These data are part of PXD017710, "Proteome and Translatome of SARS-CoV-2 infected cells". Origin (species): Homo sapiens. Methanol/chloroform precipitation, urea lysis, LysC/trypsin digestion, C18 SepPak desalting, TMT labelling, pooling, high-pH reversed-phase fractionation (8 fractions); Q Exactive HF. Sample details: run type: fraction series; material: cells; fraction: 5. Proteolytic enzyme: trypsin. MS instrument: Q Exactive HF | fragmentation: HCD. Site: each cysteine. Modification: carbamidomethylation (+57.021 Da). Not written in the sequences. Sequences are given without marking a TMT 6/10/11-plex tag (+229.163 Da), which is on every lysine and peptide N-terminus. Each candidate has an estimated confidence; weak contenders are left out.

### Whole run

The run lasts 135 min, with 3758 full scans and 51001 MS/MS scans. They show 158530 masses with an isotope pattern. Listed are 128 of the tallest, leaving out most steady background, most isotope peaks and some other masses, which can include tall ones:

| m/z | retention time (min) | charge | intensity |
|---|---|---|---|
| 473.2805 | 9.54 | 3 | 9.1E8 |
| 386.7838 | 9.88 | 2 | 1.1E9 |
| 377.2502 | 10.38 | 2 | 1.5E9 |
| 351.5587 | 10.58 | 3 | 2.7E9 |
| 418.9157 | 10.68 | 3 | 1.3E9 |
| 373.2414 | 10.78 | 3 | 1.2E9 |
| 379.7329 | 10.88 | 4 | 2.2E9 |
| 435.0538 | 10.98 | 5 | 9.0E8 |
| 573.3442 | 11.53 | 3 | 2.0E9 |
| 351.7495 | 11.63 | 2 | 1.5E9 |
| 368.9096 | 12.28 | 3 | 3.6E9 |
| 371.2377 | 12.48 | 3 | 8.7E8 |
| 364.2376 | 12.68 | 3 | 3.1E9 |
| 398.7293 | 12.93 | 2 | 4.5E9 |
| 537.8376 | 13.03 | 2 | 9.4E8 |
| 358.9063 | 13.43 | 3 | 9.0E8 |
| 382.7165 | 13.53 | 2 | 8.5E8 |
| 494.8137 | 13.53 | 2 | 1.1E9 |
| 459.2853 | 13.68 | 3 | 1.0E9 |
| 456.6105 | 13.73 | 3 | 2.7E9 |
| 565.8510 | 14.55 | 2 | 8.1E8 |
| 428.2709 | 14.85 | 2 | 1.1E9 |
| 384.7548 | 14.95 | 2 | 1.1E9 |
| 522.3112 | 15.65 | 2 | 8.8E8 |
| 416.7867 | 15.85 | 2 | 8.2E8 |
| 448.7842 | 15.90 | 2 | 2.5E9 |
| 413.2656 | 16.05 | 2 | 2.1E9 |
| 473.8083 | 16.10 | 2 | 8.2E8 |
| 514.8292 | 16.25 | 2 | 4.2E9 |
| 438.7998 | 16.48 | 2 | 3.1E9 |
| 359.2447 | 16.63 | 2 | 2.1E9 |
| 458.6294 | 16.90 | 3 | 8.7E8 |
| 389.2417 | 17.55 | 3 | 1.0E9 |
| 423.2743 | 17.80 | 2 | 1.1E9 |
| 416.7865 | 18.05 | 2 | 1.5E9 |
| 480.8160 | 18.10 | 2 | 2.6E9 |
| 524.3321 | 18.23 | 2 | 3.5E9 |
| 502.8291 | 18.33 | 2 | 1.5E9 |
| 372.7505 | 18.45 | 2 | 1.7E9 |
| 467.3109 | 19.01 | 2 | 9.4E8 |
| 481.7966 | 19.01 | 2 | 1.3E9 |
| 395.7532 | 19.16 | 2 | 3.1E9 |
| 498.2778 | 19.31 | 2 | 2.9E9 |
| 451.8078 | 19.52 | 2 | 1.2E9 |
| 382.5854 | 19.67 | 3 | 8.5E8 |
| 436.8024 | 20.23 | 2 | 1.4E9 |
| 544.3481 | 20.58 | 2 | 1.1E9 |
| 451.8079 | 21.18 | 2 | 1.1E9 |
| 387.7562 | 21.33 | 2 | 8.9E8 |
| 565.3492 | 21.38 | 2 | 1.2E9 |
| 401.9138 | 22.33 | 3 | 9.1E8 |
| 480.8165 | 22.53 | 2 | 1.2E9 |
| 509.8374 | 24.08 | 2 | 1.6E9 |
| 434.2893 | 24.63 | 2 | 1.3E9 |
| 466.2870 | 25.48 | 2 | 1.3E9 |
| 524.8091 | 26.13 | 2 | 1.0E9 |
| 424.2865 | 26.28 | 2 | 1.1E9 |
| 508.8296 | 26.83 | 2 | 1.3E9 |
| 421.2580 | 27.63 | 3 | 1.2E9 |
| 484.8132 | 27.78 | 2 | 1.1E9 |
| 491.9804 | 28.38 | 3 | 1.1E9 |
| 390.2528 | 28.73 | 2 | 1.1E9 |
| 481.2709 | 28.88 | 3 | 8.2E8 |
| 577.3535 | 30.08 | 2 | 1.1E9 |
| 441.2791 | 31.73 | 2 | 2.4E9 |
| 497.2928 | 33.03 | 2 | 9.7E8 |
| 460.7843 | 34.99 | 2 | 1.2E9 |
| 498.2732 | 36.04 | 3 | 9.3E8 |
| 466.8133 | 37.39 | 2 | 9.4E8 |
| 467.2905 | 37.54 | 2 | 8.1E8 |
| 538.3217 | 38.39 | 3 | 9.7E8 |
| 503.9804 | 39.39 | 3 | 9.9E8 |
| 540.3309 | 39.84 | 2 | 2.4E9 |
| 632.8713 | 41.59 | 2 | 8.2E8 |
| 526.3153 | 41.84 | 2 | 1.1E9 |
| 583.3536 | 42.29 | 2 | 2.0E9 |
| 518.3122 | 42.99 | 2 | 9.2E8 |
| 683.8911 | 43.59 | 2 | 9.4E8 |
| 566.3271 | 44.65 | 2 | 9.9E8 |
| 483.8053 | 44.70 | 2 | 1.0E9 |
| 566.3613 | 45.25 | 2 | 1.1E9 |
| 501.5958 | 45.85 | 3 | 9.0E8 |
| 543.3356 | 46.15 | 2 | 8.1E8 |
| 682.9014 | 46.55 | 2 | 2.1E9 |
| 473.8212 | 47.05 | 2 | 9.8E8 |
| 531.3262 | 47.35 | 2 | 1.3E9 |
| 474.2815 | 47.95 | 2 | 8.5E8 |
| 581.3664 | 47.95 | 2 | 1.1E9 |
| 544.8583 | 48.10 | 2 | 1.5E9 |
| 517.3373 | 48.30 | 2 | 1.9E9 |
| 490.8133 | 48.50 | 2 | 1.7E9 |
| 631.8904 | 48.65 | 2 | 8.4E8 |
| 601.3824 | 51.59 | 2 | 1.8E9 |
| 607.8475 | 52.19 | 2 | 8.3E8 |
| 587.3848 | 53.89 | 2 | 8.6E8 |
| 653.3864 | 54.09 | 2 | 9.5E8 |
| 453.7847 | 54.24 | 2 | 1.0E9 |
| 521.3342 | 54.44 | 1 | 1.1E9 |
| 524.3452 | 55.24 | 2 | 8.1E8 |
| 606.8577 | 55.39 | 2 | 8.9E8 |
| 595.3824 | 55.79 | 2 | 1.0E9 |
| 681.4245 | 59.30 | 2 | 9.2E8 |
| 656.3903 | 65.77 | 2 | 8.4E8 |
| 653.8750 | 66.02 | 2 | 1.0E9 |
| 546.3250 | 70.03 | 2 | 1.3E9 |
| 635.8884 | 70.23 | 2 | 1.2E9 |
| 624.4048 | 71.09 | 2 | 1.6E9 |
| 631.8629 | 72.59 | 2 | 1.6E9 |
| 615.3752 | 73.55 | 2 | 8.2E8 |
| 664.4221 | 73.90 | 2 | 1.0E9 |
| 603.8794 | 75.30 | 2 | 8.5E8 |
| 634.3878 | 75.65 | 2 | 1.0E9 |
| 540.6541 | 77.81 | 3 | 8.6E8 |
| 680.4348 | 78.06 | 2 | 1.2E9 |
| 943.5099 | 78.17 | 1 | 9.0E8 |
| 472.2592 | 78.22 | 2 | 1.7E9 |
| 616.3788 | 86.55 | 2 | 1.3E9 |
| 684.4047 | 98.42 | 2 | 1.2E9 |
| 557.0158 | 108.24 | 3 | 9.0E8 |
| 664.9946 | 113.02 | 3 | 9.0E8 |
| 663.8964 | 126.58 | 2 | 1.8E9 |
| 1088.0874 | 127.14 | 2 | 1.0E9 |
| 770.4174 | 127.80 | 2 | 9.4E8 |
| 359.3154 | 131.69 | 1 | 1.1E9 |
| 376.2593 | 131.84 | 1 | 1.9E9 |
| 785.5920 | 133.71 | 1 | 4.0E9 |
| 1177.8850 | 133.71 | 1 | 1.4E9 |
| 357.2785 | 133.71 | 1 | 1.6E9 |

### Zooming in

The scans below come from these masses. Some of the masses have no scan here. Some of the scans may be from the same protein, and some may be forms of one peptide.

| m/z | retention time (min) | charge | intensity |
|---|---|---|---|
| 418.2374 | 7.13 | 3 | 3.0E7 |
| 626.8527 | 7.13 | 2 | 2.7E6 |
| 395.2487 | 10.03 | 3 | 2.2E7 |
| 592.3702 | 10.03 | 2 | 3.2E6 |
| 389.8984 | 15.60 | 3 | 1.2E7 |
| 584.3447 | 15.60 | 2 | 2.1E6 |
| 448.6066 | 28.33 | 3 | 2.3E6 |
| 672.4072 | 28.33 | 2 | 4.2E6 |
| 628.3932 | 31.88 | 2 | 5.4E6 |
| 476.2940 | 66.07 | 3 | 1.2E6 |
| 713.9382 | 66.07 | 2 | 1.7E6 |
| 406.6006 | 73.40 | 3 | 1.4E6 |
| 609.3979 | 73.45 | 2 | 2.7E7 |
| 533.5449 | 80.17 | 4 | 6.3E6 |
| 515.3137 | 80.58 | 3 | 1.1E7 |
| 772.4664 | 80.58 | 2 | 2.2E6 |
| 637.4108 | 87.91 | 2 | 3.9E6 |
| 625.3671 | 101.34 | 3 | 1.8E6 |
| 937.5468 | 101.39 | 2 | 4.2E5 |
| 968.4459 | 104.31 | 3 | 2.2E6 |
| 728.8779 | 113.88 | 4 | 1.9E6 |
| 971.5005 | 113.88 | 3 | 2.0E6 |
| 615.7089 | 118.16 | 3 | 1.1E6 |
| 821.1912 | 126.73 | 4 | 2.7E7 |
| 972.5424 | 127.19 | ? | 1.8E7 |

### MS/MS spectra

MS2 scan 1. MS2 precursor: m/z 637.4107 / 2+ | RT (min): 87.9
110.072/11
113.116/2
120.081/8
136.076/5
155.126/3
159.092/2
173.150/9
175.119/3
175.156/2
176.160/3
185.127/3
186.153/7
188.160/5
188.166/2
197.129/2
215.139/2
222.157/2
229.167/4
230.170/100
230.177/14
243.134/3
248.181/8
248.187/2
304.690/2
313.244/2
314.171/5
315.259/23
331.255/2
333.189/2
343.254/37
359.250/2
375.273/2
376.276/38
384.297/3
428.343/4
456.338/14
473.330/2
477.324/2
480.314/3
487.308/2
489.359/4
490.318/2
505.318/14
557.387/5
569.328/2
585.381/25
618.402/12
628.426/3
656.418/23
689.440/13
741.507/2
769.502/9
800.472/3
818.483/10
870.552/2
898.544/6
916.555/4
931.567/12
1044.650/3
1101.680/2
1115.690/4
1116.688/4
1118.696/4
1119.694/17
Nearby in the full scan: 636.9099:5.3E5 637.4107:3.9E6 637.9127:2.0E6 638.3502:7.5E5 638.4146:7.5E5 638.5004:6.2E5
Ion assignments: y1 at 376.276 | y2 at 505.318 | y3 at 618.402 | y4 at 689.440 | y5 at 818.483 | y6 at 931.567 | b1 at 343.254 | b2 at 456.338 | b3 at 585.381 | b4 at 656.418 | b5 at 769.502 | b6 at 898.544 | y1-NH3 at 359.250 | y2-H2O at 487.308 | y5-H2O at 800.472 | a1 at 315.259 | a2 at 428.343 | a3 at 557.387 | a4 at 628.426 | a5 at 741.507 | a6 at 870.552 | int. AL at 185.127 | int. IE-CO at 215.139 | int. IE at 243.134 | int. IEA at 314.171 | intact tag at 230.170
Best hit: LIEALEK - 85%; alternatively LLEALEK - 15%
Protein: Kinesin-like protein KIF23 (KIF23, Q02241) (or a close relative)

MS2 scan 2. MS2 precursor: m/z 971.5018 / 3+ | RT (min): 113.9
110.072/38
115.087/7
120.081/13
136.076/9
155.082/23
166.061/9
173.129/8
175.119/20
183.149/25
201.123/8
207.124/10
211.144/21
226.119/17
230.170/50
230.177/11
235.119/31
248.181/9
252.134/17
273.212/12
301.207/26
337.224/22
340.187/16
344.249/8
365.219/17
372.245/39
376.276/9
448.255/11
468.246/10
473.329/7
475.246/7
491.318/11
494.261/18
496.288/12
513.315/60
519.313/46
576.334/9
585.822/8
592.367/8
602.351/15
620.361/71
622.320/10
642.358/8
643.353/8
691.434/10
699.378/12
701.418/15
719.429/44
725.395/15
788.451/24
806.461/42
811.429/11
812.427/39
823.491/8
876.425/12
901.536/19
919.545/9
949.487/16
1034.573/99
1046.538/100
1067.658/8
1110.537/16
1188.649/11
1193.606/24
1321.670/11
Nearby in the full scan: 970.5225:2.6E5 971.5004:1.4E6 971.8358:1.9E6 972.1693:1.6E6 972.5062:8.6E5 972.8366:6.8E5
Ion assignments: y1 at 175.119 | y4 at 513.315 | y5 at 642.358 | y7 at 876.425 | y9 at 1110.537 | b1 at 301.207 | b2 at 372.245 | b3 at 519.313 | b4 at 620.361 | b5 at 719.429 | b6 at 806.461 | b7 at 919.545 | b8 at 1034.573 | b10 at 1188.649 | y4-NH3 at 496.288 | y6-CH4SO at 725.395 | y7-CH4SO at 812.427 | y8-CH4SO at 949.487 | y9-CH4SO at 1046.538 | y10-CH4SO at 1193.606 | y11-CH4SO at 1321.670 | b4-H2O at 602.351 | b5-H2O at 701.418 | b6-H2O at 788.451 | b7-H2O at 901.536 | a1 at 273.212 | a2 at 344.249 | a3 at 491.318 | a4 at 592.367 | a5 at 691.434 | int. PG at 155.082 | int. TV-CO at 173.129 | int. PL-CO at 183.149 | int. TV at 201.123 | int. PH-CO at 207.124 | int. PL at 211.144 | int. PQ at 226.119 | int. PH at 235.119 | int. PGP at 252.134 | int. PLE at 340.187 | int. PGPL at 365.219 | int. PLEQ at 468.246 | int. PGPLE at 494.261 | int. PGPLEQ at 622.320 | imm H at 110.072 | imm F at 120.081 | intact tag at 230.170
Best hit: AAFTVSLDPGPLEQFPHSM[Oxidation]EPQLR - 99%
Protein: mRNA turnover protein 4 homolog (MRTO4, Q9UKD2)

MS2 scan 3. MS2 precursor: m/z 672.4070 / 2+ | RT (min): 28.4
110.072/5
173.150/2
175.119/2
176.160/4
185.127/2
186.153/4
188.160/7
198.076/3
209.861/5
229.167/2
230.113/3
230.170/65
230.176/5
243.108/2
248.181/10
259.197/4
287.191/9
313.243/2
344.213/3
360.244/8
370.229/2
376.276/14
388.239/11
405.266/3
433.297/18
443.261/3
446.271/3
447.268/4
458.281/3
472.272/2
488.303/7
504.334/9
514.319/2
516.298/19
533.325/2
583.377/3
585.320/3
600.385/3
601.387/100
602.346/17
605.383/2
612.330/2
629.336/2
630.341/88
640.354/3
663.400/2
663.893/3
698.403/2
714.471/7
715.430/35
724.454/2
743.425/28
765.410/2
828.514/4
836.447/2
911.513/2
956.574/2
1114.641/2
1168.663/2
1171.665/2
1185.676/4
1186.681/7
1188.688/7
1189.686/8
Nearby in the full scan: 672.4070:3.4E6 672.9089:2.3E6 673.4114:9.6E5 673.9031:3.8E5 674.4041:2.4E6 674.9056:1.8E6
Ion assignments: y1 at 376.276 | y2 at 433.297 | y3 at 504.334 | y4 at 601.387 | y5 at 714.471 | y6 at 828.514 | y7 at 956.574 | b1 at 287.191 | b2 at 388.239 | b3 at 516.298 | b4 at 630.341 | b5 at 743.425 | b7 at 911.513 | y4-H2O at 583.377 | b2-H2O at 370.229 | b4-H2O at 612.330 | a1 at 259.197 | a2 at 360.244 | a3 at 488.303 | a4 at 602.346 | a5 at 715.430 | precursor-H2O²⁺ at 663.400 | precursor-NH3²⁺ at 663.893 | int. TQ at 230.113 | int. QN at 243.108 | intact tag at 230.170
Best hit: GTQNIPAGK - 99%
Protein: Transcriptional repressor p66-alpha (GATAD2A, Q86YP4)

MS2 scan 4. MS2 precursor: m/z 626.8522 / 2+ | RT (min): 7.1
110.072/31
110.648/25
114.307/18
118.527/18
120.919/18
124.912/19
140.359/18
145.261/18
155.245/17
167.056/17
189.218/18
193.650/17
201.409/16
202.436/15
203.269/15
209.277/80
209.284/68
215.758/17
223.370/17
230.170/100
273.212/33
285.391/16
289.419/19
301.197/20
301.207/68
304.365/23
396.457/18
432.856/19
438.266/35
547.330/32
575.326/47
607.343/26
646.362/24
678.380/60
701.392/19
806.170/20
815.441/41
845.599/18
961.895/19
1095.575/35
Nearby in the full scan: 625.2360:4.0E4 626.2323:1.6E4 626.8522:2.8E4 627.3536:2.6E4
Ion assignments: y3 at 607.343 | y4 at 678.380 | y5 at 815.441 | b1 at 301.207 | b2 at 438.266 | b3 at 575.326 | b4 at 646.362 | a1 at 273.212 | a3 at 547.330 | imm H at 110.072 | intact tag at 230.170
Best hit: AHHAACK - 90%
Protein: Protein kinase C and casein kinase substrate in neurons protein 2 (PACSIN2, Q9UNF0)

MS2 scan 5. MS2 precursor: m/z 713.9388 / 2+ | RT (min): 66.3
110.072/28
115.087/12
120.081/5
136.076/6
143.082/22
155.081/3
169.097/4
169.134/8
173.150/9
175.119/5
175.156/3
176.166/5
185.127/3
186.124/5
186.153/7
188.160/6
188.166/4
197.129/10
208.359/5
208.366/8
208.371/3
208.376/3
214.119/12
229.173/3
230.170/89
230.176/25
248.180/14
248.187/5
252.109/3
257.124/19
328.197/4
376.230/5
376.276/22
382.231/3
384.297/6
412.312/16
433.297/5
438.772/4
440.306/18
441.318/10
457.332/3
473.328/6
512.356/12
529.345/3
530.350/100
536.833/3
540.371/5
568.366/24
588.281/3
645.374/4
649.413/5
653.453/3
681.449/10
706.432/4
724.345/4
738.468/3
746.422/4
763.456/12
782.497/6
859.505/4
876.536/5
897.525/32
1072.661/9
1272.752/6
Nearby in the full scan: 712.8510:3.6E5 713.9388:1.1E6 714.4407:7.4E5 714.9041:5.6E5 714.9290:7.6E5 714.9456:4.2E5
Ion assignments: y1 at 376.276 | y2 at 433.297 | y3 at 530.350 | y4 at 645.374 | y5 at 746.422 | y6 at 859.505 | b2 at 440.306 | b3 at 568.366 | b4 at 681.449 | b5 at 782.497 | b6 at 897.525 | a2 at 412.312 | a3 at 540.371 | a4 at 653.453 | intact tag at 230.170
Best hit: PIQLTDPGK - 99%
Protein: RNA 3'-terminal phosphate cyclase-like protein (RCL1, Q9Y2P8)

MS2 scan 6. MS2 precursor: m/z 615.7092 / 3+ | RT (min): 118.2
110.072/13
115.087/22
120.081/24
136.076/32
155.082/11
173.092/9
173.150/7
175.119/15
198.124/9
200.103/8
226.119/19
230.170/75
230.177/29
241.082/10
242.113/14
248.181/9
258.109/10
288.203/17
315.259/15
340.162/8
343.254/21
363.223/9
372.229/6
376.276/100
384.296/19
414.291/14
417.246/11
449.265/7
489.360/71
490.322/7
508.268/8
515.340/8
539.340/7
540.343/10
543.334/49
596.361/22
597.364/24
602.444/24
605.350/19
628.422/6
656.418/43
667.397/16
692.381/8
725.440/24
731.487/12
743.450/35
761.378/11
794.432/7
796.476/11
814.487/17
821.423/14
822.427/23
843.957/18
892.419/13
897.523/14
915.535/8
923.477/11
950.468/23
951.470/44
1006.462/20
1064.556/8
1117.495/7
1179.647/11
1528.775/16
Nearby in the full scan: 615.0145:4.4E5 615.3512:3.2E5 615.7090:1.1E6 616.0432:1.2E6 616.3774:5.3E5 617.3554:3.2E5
Ion assignments: y1 at 376.276 | y2 at 489.360 | y3 at 602.444 | y4 at 731.487 | b1 at 343.254 | b2 at 414.291 | b3 at 543.334 | b4 at 656.418 | b5 at 743.450 | b6 at 814.487 | b7 at 915.535 | b5-H2O at 725.440 | b6-H2O at 796.476 | b7-H2O at 897.523 | a1 at 315.259 | a3 at 515.340 | a4 at 628.422 | intact tag at 230.170
Best hit: IAELSATAQEIIK - 99%
Protein: Apolipoprotein B-100 (APOB, P04114)
Probably co-isolated: IFDSEEILAGYK, 3+, precursor 615.02. Ions: b2 at 490.322 | y2 at 539.340 | y3 at 596.361 | b3 at 605.350 | y4 at 667.397 | b4 at 692.381 | b5 at 821.423 | b6 at 950.468

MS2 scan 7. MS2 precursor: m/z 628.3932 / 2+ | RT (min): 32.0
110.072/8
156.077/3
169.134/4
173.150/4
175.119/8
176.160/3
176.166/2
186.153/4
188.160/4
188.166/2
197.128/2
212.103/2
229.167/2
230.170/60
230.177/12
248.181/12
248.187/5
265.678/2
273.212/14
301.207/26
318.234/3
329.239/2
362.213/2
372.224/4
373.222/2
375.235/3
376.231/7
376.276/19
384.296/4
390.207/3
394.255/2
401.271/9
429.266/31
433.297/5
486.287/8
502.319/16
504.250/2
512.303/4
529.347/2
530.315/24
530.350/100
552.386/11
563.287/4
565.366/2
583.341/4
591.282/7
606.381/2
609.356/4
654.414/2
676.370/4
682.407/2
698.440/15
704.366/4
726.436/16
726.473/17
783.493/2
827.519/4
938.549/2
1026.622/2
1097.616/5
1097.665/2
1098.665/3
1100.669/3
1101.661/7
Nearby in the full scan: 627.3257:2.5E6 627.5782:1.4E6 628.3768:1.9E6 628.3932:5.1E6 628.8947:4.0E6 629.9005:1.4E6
Ion assignments: y1 at 376.276 | y2 at 433.297 | y3 at 530.350 | y5 at 726.473 | y6 at 827.519 | b1 at 301.207 | b2 at 429.266 | b3 at 530.315 | b5 at 726.436 | y7-NH3 at 938.549 | b3-H2O at 512.303 | b4-H2O at 609.356 | a1 at 273.212 | a2 at 401.271 | a3 at 502.319 | a5 at 698.440 | int. PV-CO at 169.134 | int. PV at 197.128 | intact tag at 230.170
Best hit: AQTPVPGK - 99%
Protein: Rho guanine nucleotide exchange factor 2 (ARHGEF2, Q92974)

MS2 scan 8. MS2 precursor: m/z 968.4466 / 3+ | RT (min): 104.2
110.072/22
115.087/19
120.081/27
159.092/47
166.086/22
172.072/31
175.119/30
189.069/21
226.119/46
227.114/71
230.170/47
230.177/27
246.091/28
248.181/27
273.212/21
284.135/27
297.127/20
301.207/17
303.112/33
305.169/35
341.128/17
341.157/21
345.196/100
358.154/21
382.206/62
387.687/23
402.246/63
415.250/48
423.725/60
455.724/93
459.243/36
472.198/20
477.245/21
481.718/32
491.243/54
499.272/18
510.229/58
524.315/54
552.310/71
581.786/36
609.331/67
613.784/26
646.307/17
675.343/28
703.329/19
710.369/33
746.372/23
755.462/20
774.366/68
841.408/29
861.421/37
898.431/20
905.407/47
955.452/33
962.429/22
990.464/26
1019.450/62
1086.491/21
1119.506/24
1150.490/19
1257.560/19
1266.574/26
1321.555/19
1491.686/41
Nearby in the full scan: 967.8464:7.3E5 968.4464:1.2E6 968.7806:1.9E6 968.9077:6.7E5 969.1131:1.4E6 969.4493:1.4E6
Ion assignments: y1 at 175.119 | y3 at 402.246 | y6 at 675.343 | y7 at 861.421 | y8 at 990.464 | y9 at 1119.506 | y10 at 1266.574 | y12 at 1491.686 | b1 at 301.207 | b2 at 415.250 | b3 at 552.310 | b4 at 609.331 | b4²⁺ at 305.169 | b6²⁺ at 382.206 | b7²⁺ at 455.724 | b8²⁺ at 491.243 | b10²⁺ at 613.784 | b6-NH3 at 746.372 | a1 at 273.212 | a3 at 524.315 | int. PQ at 226.119 | int. MN at 246.091 | imm H at 110.072 | imm F at 120.081 | imm W at 159.092 | intact tag at 230.170
Best hit: ANHGPGM[Oxidation]AMNWPQFEEWSADLNR - 99%
Protein: Protein kinase C and casein kinase substrate in neurons protein 2 (PACSIN2, Q9UNF0)

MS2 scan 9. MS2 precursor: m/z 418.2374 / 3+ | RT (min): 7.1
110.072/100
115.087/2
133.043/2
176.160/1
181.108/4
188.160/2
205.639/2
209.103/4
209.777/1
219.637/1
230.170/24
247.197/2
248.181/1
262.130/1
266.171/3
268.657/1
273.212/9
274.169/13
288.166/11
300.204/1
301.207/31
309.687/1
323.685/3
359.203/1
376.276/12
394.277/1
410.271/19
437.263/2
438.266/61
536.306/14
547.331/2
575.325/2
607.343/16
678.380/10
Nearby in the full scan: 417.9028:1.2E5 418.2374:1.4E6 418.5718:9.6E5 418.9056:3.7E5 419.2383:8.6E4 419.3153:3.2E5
Same neutral mass as scan 4, at another charge and at about the same time. The peaks in common include that scan's b1, b2, b3, y3 and y4.
Ion assignments: y1 at 376.276 | y2 at 536.306 | y2²⁺ at 268.657 | y3 at 607.343 | y4 at 678.380 | b1 at 301.207 | b2 at 438.266 | b2²⁺ at 219.637 | b3 at 575.325 | b3²⁺ at 288.166 | b4²⁺ at 323.685 | b5²⁺ at 359.203 | a1 at 273.212 | a2 at 410.271 | a3 at 547.331 | int. HA-CO at 181.108 | int. HA at 209.103 | imm H at 110.072 | imm C(cam) at 133.043 | intact tag at 230.170
Best hit: AHHAACK - 99%
Protein: Protein kinase C and casein kinase substrate in neurons protein 2 (PACSIN2, Q9UNF0)

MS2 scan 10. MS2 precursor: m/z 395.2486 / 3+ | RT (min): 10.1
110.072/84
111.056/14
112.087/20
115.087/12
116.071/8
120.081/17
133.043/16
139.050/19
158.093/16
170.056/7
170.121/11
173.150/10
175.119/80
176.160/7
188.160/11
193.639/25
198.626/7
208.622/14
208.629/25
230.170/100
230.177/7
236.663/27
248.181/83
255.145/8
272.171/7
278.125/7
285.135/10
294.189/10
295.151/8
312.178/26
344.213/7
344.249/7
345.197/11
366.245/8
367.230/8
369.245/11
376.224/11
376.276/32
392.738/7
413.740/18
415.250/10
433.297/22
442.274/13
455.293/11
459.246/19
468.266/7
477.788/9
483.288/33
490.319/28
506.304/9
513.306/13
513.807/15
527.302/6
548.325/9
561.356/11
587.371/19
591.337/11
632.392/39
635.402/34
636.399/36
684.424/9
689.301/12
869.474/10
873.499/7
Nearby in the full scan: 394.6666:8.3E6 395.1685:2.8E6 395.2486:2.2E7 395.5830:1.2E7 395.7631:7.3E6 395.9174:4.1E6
Ion assignments: y1 at 376.276 | y2 at 433.297 | y3 at 490.319 | y4 at 587.371 | y4²⁺ at 294.189 | y5 at 684.424 | b1²⁺ at 193.639 | b5²⁺ at 376.224 | b2-NH3 at 483.288 | imm R-NH3 at 112.087 | intact tag at 230.170
Best hit: RNPPGGK - 99%
Protein: Jupiter microtubule associated homolog 1 (JPT1, Q9UK76)

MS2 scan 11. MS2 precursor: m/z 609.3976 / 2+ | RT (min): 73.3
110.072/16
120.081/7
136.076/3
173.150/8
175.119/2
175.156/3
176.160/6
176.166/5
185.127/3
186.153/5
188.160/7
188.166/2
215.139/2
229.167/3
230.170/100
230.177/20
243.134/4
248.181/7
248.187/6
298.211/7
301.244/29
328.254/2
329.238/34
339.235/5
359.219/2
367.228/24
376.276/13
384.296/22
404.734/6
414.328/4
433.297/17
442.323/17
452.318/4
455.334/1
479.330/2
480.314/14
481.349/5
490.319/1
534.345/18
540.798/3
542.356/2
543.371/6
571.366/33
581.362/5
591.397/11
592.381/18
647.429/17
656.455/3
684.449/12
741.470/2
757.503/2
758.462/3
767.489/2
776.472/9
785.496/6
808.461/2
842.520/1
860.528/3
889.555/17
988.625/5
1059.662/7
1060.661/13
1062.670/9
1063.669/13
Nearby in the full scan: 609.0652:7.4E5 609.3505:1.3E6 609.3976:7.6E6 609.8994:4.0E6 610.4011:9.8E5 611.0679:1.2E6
Ion assignments: y1 at 376.276 | y2 at 433.297 | y3 at 534.345 | y4 at 647.429 | y5 at 776.472 | y6 at 889.555 | b1 at 329.238 | b2 at 442.323 | b3 at 571.366 | b4 at 684.449 | b5 at 785.496 | b6 at 842.520 | y5-H2O at 758.462 | b5-H2O at 767.489 | a1 at 301.244 | a2 at 414.328 | a3 at 543.371 | a4 at 656.455 | a5 at 757.503 | intact tag at 230.170
Best hit: VLELTGK - 99%
Protein: Glutamine amidotransferase-like class 1 domain-containing protein 3, mitochondrial (GATD3, P0DPI2)

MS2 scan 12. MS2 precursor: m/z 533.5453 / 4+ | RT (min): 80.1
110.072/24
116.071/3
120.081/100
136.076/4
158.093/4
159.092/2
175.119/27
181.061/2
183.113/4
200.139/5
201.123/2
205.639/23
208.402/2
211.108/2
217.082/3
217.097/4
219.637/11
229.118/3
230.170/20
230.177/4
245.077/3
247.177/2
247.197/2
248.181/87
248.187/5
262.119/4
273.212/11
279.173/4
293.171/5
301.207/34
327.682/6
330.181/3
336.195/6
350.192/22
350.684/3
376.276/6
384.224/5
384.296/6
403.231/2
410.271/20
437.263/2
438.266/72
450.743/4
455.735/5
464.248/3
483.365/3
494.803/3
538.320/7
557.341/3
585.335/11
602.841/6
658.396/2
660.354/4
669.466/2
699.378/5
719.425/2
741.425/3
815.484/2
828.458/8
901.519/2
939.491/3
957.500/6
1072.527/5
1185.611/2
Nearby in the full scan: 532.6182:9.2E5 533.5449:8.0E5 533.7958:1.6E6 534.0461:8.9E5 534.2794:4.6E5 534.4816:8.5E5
Ion assignments: none made
Best hit: no peptide assigned

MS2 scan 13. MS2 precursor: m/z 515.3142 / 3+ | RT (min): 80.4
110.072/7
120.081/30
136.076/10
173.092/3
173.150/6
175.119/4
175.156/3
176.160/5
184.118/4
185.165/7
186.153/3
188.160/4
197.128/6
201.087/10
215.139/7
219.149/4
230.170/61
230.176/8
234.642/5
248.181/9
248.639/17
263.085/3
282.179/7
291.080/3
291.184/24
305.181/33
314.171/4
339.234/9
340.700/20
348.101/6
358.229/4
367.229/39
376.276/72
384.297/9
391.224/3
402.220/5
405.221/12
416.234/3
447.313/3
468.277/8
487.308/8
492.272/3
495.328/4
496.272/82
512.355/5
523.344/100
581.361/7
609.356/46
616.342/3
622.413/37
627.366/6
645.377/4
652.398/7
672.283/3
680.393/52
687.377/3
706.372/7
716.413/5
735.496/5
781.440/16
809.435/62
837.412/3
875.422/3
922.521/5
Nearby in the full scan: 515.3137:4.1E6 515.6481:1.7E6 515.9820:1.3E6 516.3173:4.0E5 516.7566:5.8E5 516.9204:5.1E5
Ion assignments: y1 at 376.276 | y2 at 523.344 | y3 at 622.413 | y4 at 735.496 | b1 at 367.229 | b1²⁺ at 184.118 | b2 at 496.272 | b2²⁺ at 248.639 | b3 at 609.356 | b3²⁺ at 305.181 | b4 at 680.393 | b4²⁺ at 340.700 | b5 at 809.435 | b5²⁺ at 405.221 | b6 at 922.521 | a1 at 339.234 | a2 at 468.277 | a3 at 581.361 | a4 at 652.398 | a5 at 781.440 | int. AE-CO at 173.092 | int. AE at 201.087 | int. ELA at 314.171 | imm H at 110.072 | imm F at 120.081 | intact tag at 230.170
Best hit: HELAEIVFK - 99%
Protein: Small ribosomal subunit protein uS17m (MRPS17, Q9Y2R5)

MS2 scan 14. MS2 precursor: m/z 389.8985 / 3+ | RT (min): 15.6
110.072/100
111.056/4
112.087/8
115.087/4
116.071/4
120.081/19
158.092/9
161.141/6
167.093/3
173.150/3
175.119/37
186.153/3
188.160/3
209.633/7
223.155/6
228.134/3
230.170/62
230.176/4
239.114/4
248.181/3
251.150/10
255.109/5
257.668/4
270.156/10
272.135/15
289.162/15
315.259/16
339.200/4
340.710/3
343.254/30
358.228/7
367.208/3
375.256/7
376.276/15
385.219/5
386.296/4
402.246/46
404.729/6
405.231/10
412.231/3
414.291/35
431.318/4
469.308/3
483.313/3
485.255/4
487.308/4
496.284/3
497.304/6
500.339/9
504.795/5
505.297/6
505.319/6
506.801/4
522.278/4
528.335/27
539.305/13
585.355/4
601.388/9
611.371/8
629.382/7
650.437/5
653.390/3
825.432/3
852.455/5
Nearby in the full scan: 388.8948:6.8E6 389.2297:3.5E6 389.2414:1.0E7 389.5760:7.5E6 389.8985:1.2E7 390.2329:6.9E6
Ion assignments: y1 at 175.119 | y2 at 289.162 | y3 at 402.246 | y4 at 539.305 | y4²⁺ at 270.156 | y7 at 825.432 | b1 at 343.254 | b2 at 414.291 | b3 at 528.335 | b4 at 629.382 | y1-NH3 at 158.092 | y2-NH3 at 272.135 | y3-NH3 at 385.219 | y4-NH3 at 522.278 | b4-H2O at 611.371 | a1 at 315.259 | a2 at 386.296 | a3 at 500.339 | a4 at 601.388 | int. HL-CO at 223.155 | int. LN at 228.134 | int. TH at 239.114 | int. HL at 251.150 | imm H at 110.072 | imm R-NH3 at 112.087 | intact tag at 230.170
Best hit: IANTHLNR - 99%
Protein: Kinesin-like protein KIF23 (KIF23, Q02241)

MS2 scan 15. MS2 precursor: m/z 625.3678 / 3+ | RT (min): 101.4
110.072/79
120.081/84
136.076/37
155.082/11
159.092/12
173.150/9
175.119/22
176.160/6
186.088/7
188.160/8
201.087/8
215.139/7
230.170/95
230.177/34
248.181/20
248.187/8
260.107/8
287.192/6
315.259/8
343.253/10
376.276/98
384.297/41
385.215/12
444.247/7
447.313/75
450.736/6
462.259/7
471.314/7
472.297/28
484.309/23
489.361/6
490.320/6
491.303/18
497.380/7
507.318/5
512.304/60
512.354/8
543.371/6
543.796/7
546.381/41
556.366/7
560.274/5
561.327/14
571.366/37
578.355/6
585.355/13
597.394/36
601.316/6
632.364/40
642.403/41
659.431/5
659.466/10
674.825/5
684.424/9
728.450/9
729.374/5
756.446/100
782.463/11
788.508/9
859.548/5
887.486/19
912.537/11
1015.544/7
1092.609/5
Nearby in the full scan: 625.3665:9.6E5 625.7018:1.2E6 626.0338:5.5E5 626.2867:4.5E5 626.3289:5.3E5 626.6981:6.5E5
Ion assignments: y1 at 376.276 | y2 at 447.313 | y3 at 546.381 | y4 at 659.466 | y5 at 788.508 | y6 at 859.548 | b1 at 343.253 | b2 at 472.297 | b3 at 571.366 | b4 at 642.403 | b5 at 756.446 | b6 at 887.486 | b7 at 1015.544 | a1 at 315.259 | a3 at 543.371 | a5 at 728.450 | intact tag at 230.170
Best hit: LEVANMQAELVAK - 99%
Protein: Apolipoprotein B-100 (APOB, P04114)

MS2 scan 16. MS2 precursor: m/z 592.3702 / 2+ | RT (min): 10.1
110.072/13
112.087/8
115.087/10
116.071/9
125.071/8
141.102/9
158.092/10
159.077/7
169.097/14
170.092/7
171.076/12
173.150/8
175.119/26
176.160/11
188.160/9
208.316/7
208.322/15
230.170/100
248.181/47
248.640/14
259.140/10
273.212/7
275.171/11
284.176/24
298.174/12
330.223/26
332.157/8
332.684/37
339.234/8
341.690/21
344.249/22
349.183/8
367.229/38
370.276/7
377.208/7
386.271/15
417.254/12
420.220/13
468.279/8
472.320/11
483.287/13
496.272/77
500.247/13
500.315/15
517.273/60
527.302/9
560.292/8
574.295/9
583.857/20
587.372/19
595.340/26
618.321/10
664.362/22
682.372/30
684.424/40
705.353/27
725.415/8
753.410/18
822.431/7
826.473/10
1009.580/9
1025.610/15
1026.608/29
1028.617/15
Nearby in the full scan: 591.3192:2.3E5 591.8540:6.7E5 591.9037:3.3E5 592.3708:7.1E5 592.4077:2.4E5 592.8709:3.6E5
Ion assignments: y4 at 587.372 | y5 at 684.424 | b1 at 386.271 | b2 at 500.315 | b2-NH3 at 483.287 | a2 at 472.320 | precursor-NH3²⁺ at 583.857 | imm R-NH3 at 112.087 | intact tag at 230.170
Best hit: RNPPGGK - 85%; alternatively something else - 15%
Protein: Jupiter microtubule associated homolog 1 (JPT1, Q9UK76)
Probably co-isolated: HEVSASTQSTPASSR, 3+, precursor 591.97. Ions: y1 at 175.119 | y3 at 349.183 | y4 at 420.220 | b2 at 496.272 | y5 at 517.273 | b3 at 595.340 | y6 at 618.321 | b4 at 682.372 | y7 at 705.353 | b5 at 753.410

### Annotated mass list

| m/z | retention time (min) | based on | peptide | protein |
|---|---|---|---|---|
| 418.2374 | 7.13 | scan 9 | AHHAACK | PACSIN2 |
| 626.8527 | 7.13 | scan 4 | AHHAACK | PACSIN2 |
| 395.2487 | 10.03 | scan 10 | RNPPGGK | JPT1 |
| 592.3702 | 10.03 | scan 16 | RNPPGGK | JPT1 |
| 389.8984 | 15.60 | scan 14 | IANTHLNR | KIF23 |
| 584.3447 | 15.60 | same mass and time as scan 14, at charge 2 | IANTHLNR | KIF23 |
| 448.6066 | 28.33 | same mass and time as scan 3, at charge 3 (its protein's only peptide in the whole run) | GTQNIPAGK | GATAD2A (rests on one peptide) |
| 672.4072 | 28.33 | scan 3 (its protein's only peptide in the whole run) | GTQNIPAGK | GATAD2A (rests on one peptide) |
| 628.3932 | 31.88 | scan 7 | AQTPVPGK | ARHGEF2 |
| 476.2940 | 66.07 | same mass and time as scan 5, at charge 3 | PIQLTDPGK | RCL1 |
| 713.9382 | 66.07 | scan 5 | PIQLTDPGK | RCL1 |
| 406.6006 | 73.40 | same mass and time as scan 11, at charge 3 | VLELTGK | GATD3 |
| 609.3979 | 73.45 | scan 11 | VLELTGK | GATD3 |
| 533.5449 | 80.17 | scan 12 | unlabelled | - |
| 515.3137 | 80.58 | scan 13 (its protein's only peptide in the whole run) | HELAEIVFK | MRPS17 (rests on one peptide) |
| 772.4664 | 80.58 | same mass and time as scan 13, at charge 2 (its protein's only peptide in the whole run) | HELAEIVFK | MRPS17 (rests on one peptide) |
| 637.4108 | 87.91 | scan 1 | LIEALEK | KIF23 (or a close relative) |
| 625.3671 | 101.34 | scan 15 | LEVANMQAELVAK | APOB |
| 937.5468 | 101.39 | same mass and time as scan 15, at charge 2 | LEVANMQAELVAK | APOB |
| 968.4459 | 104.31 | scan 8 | ANHGPGM[Oxidation]AMNWPQFEEWSADLNR | PACSIN2 |
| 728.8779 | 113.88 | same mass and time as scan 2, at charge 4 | AAFTVSLDPGPLEQFPHSM[Oxidation]EPQLR | MRTO4 |
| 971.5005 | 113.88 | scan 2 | AAFTVSLDPGPLEQFPHSM[Oxidation]EPQLR | MRTO4 |
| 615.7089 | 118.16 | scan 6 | IAELSATAQEIIK | APOB |
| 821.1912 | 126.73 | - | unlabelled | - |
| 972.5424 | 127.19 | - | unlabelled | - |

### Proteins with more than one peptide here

- Scans 1 and 14: 2 peptides of Kinesin-like protein KIF23 (KIF23, Q02241). These scans cover residues 289-296 and 497-503 of its 960 residues. 1 of the peptides could also come from a close relative.
- Scans 4, 8 and 9: 2 peptides of Protein kinase C and casein kinase substrate in neurons protein 2 (PACSIN2, Q9UNF0). These scans cover residues 158-164 and 288-310 of its 486 residues.
- Scans 6 and 15: 2 peptides of Apolipoprotein B-100 (APOB, P04114). These scans cover residues 864-876 and 4466-4478 of its 4563 residues.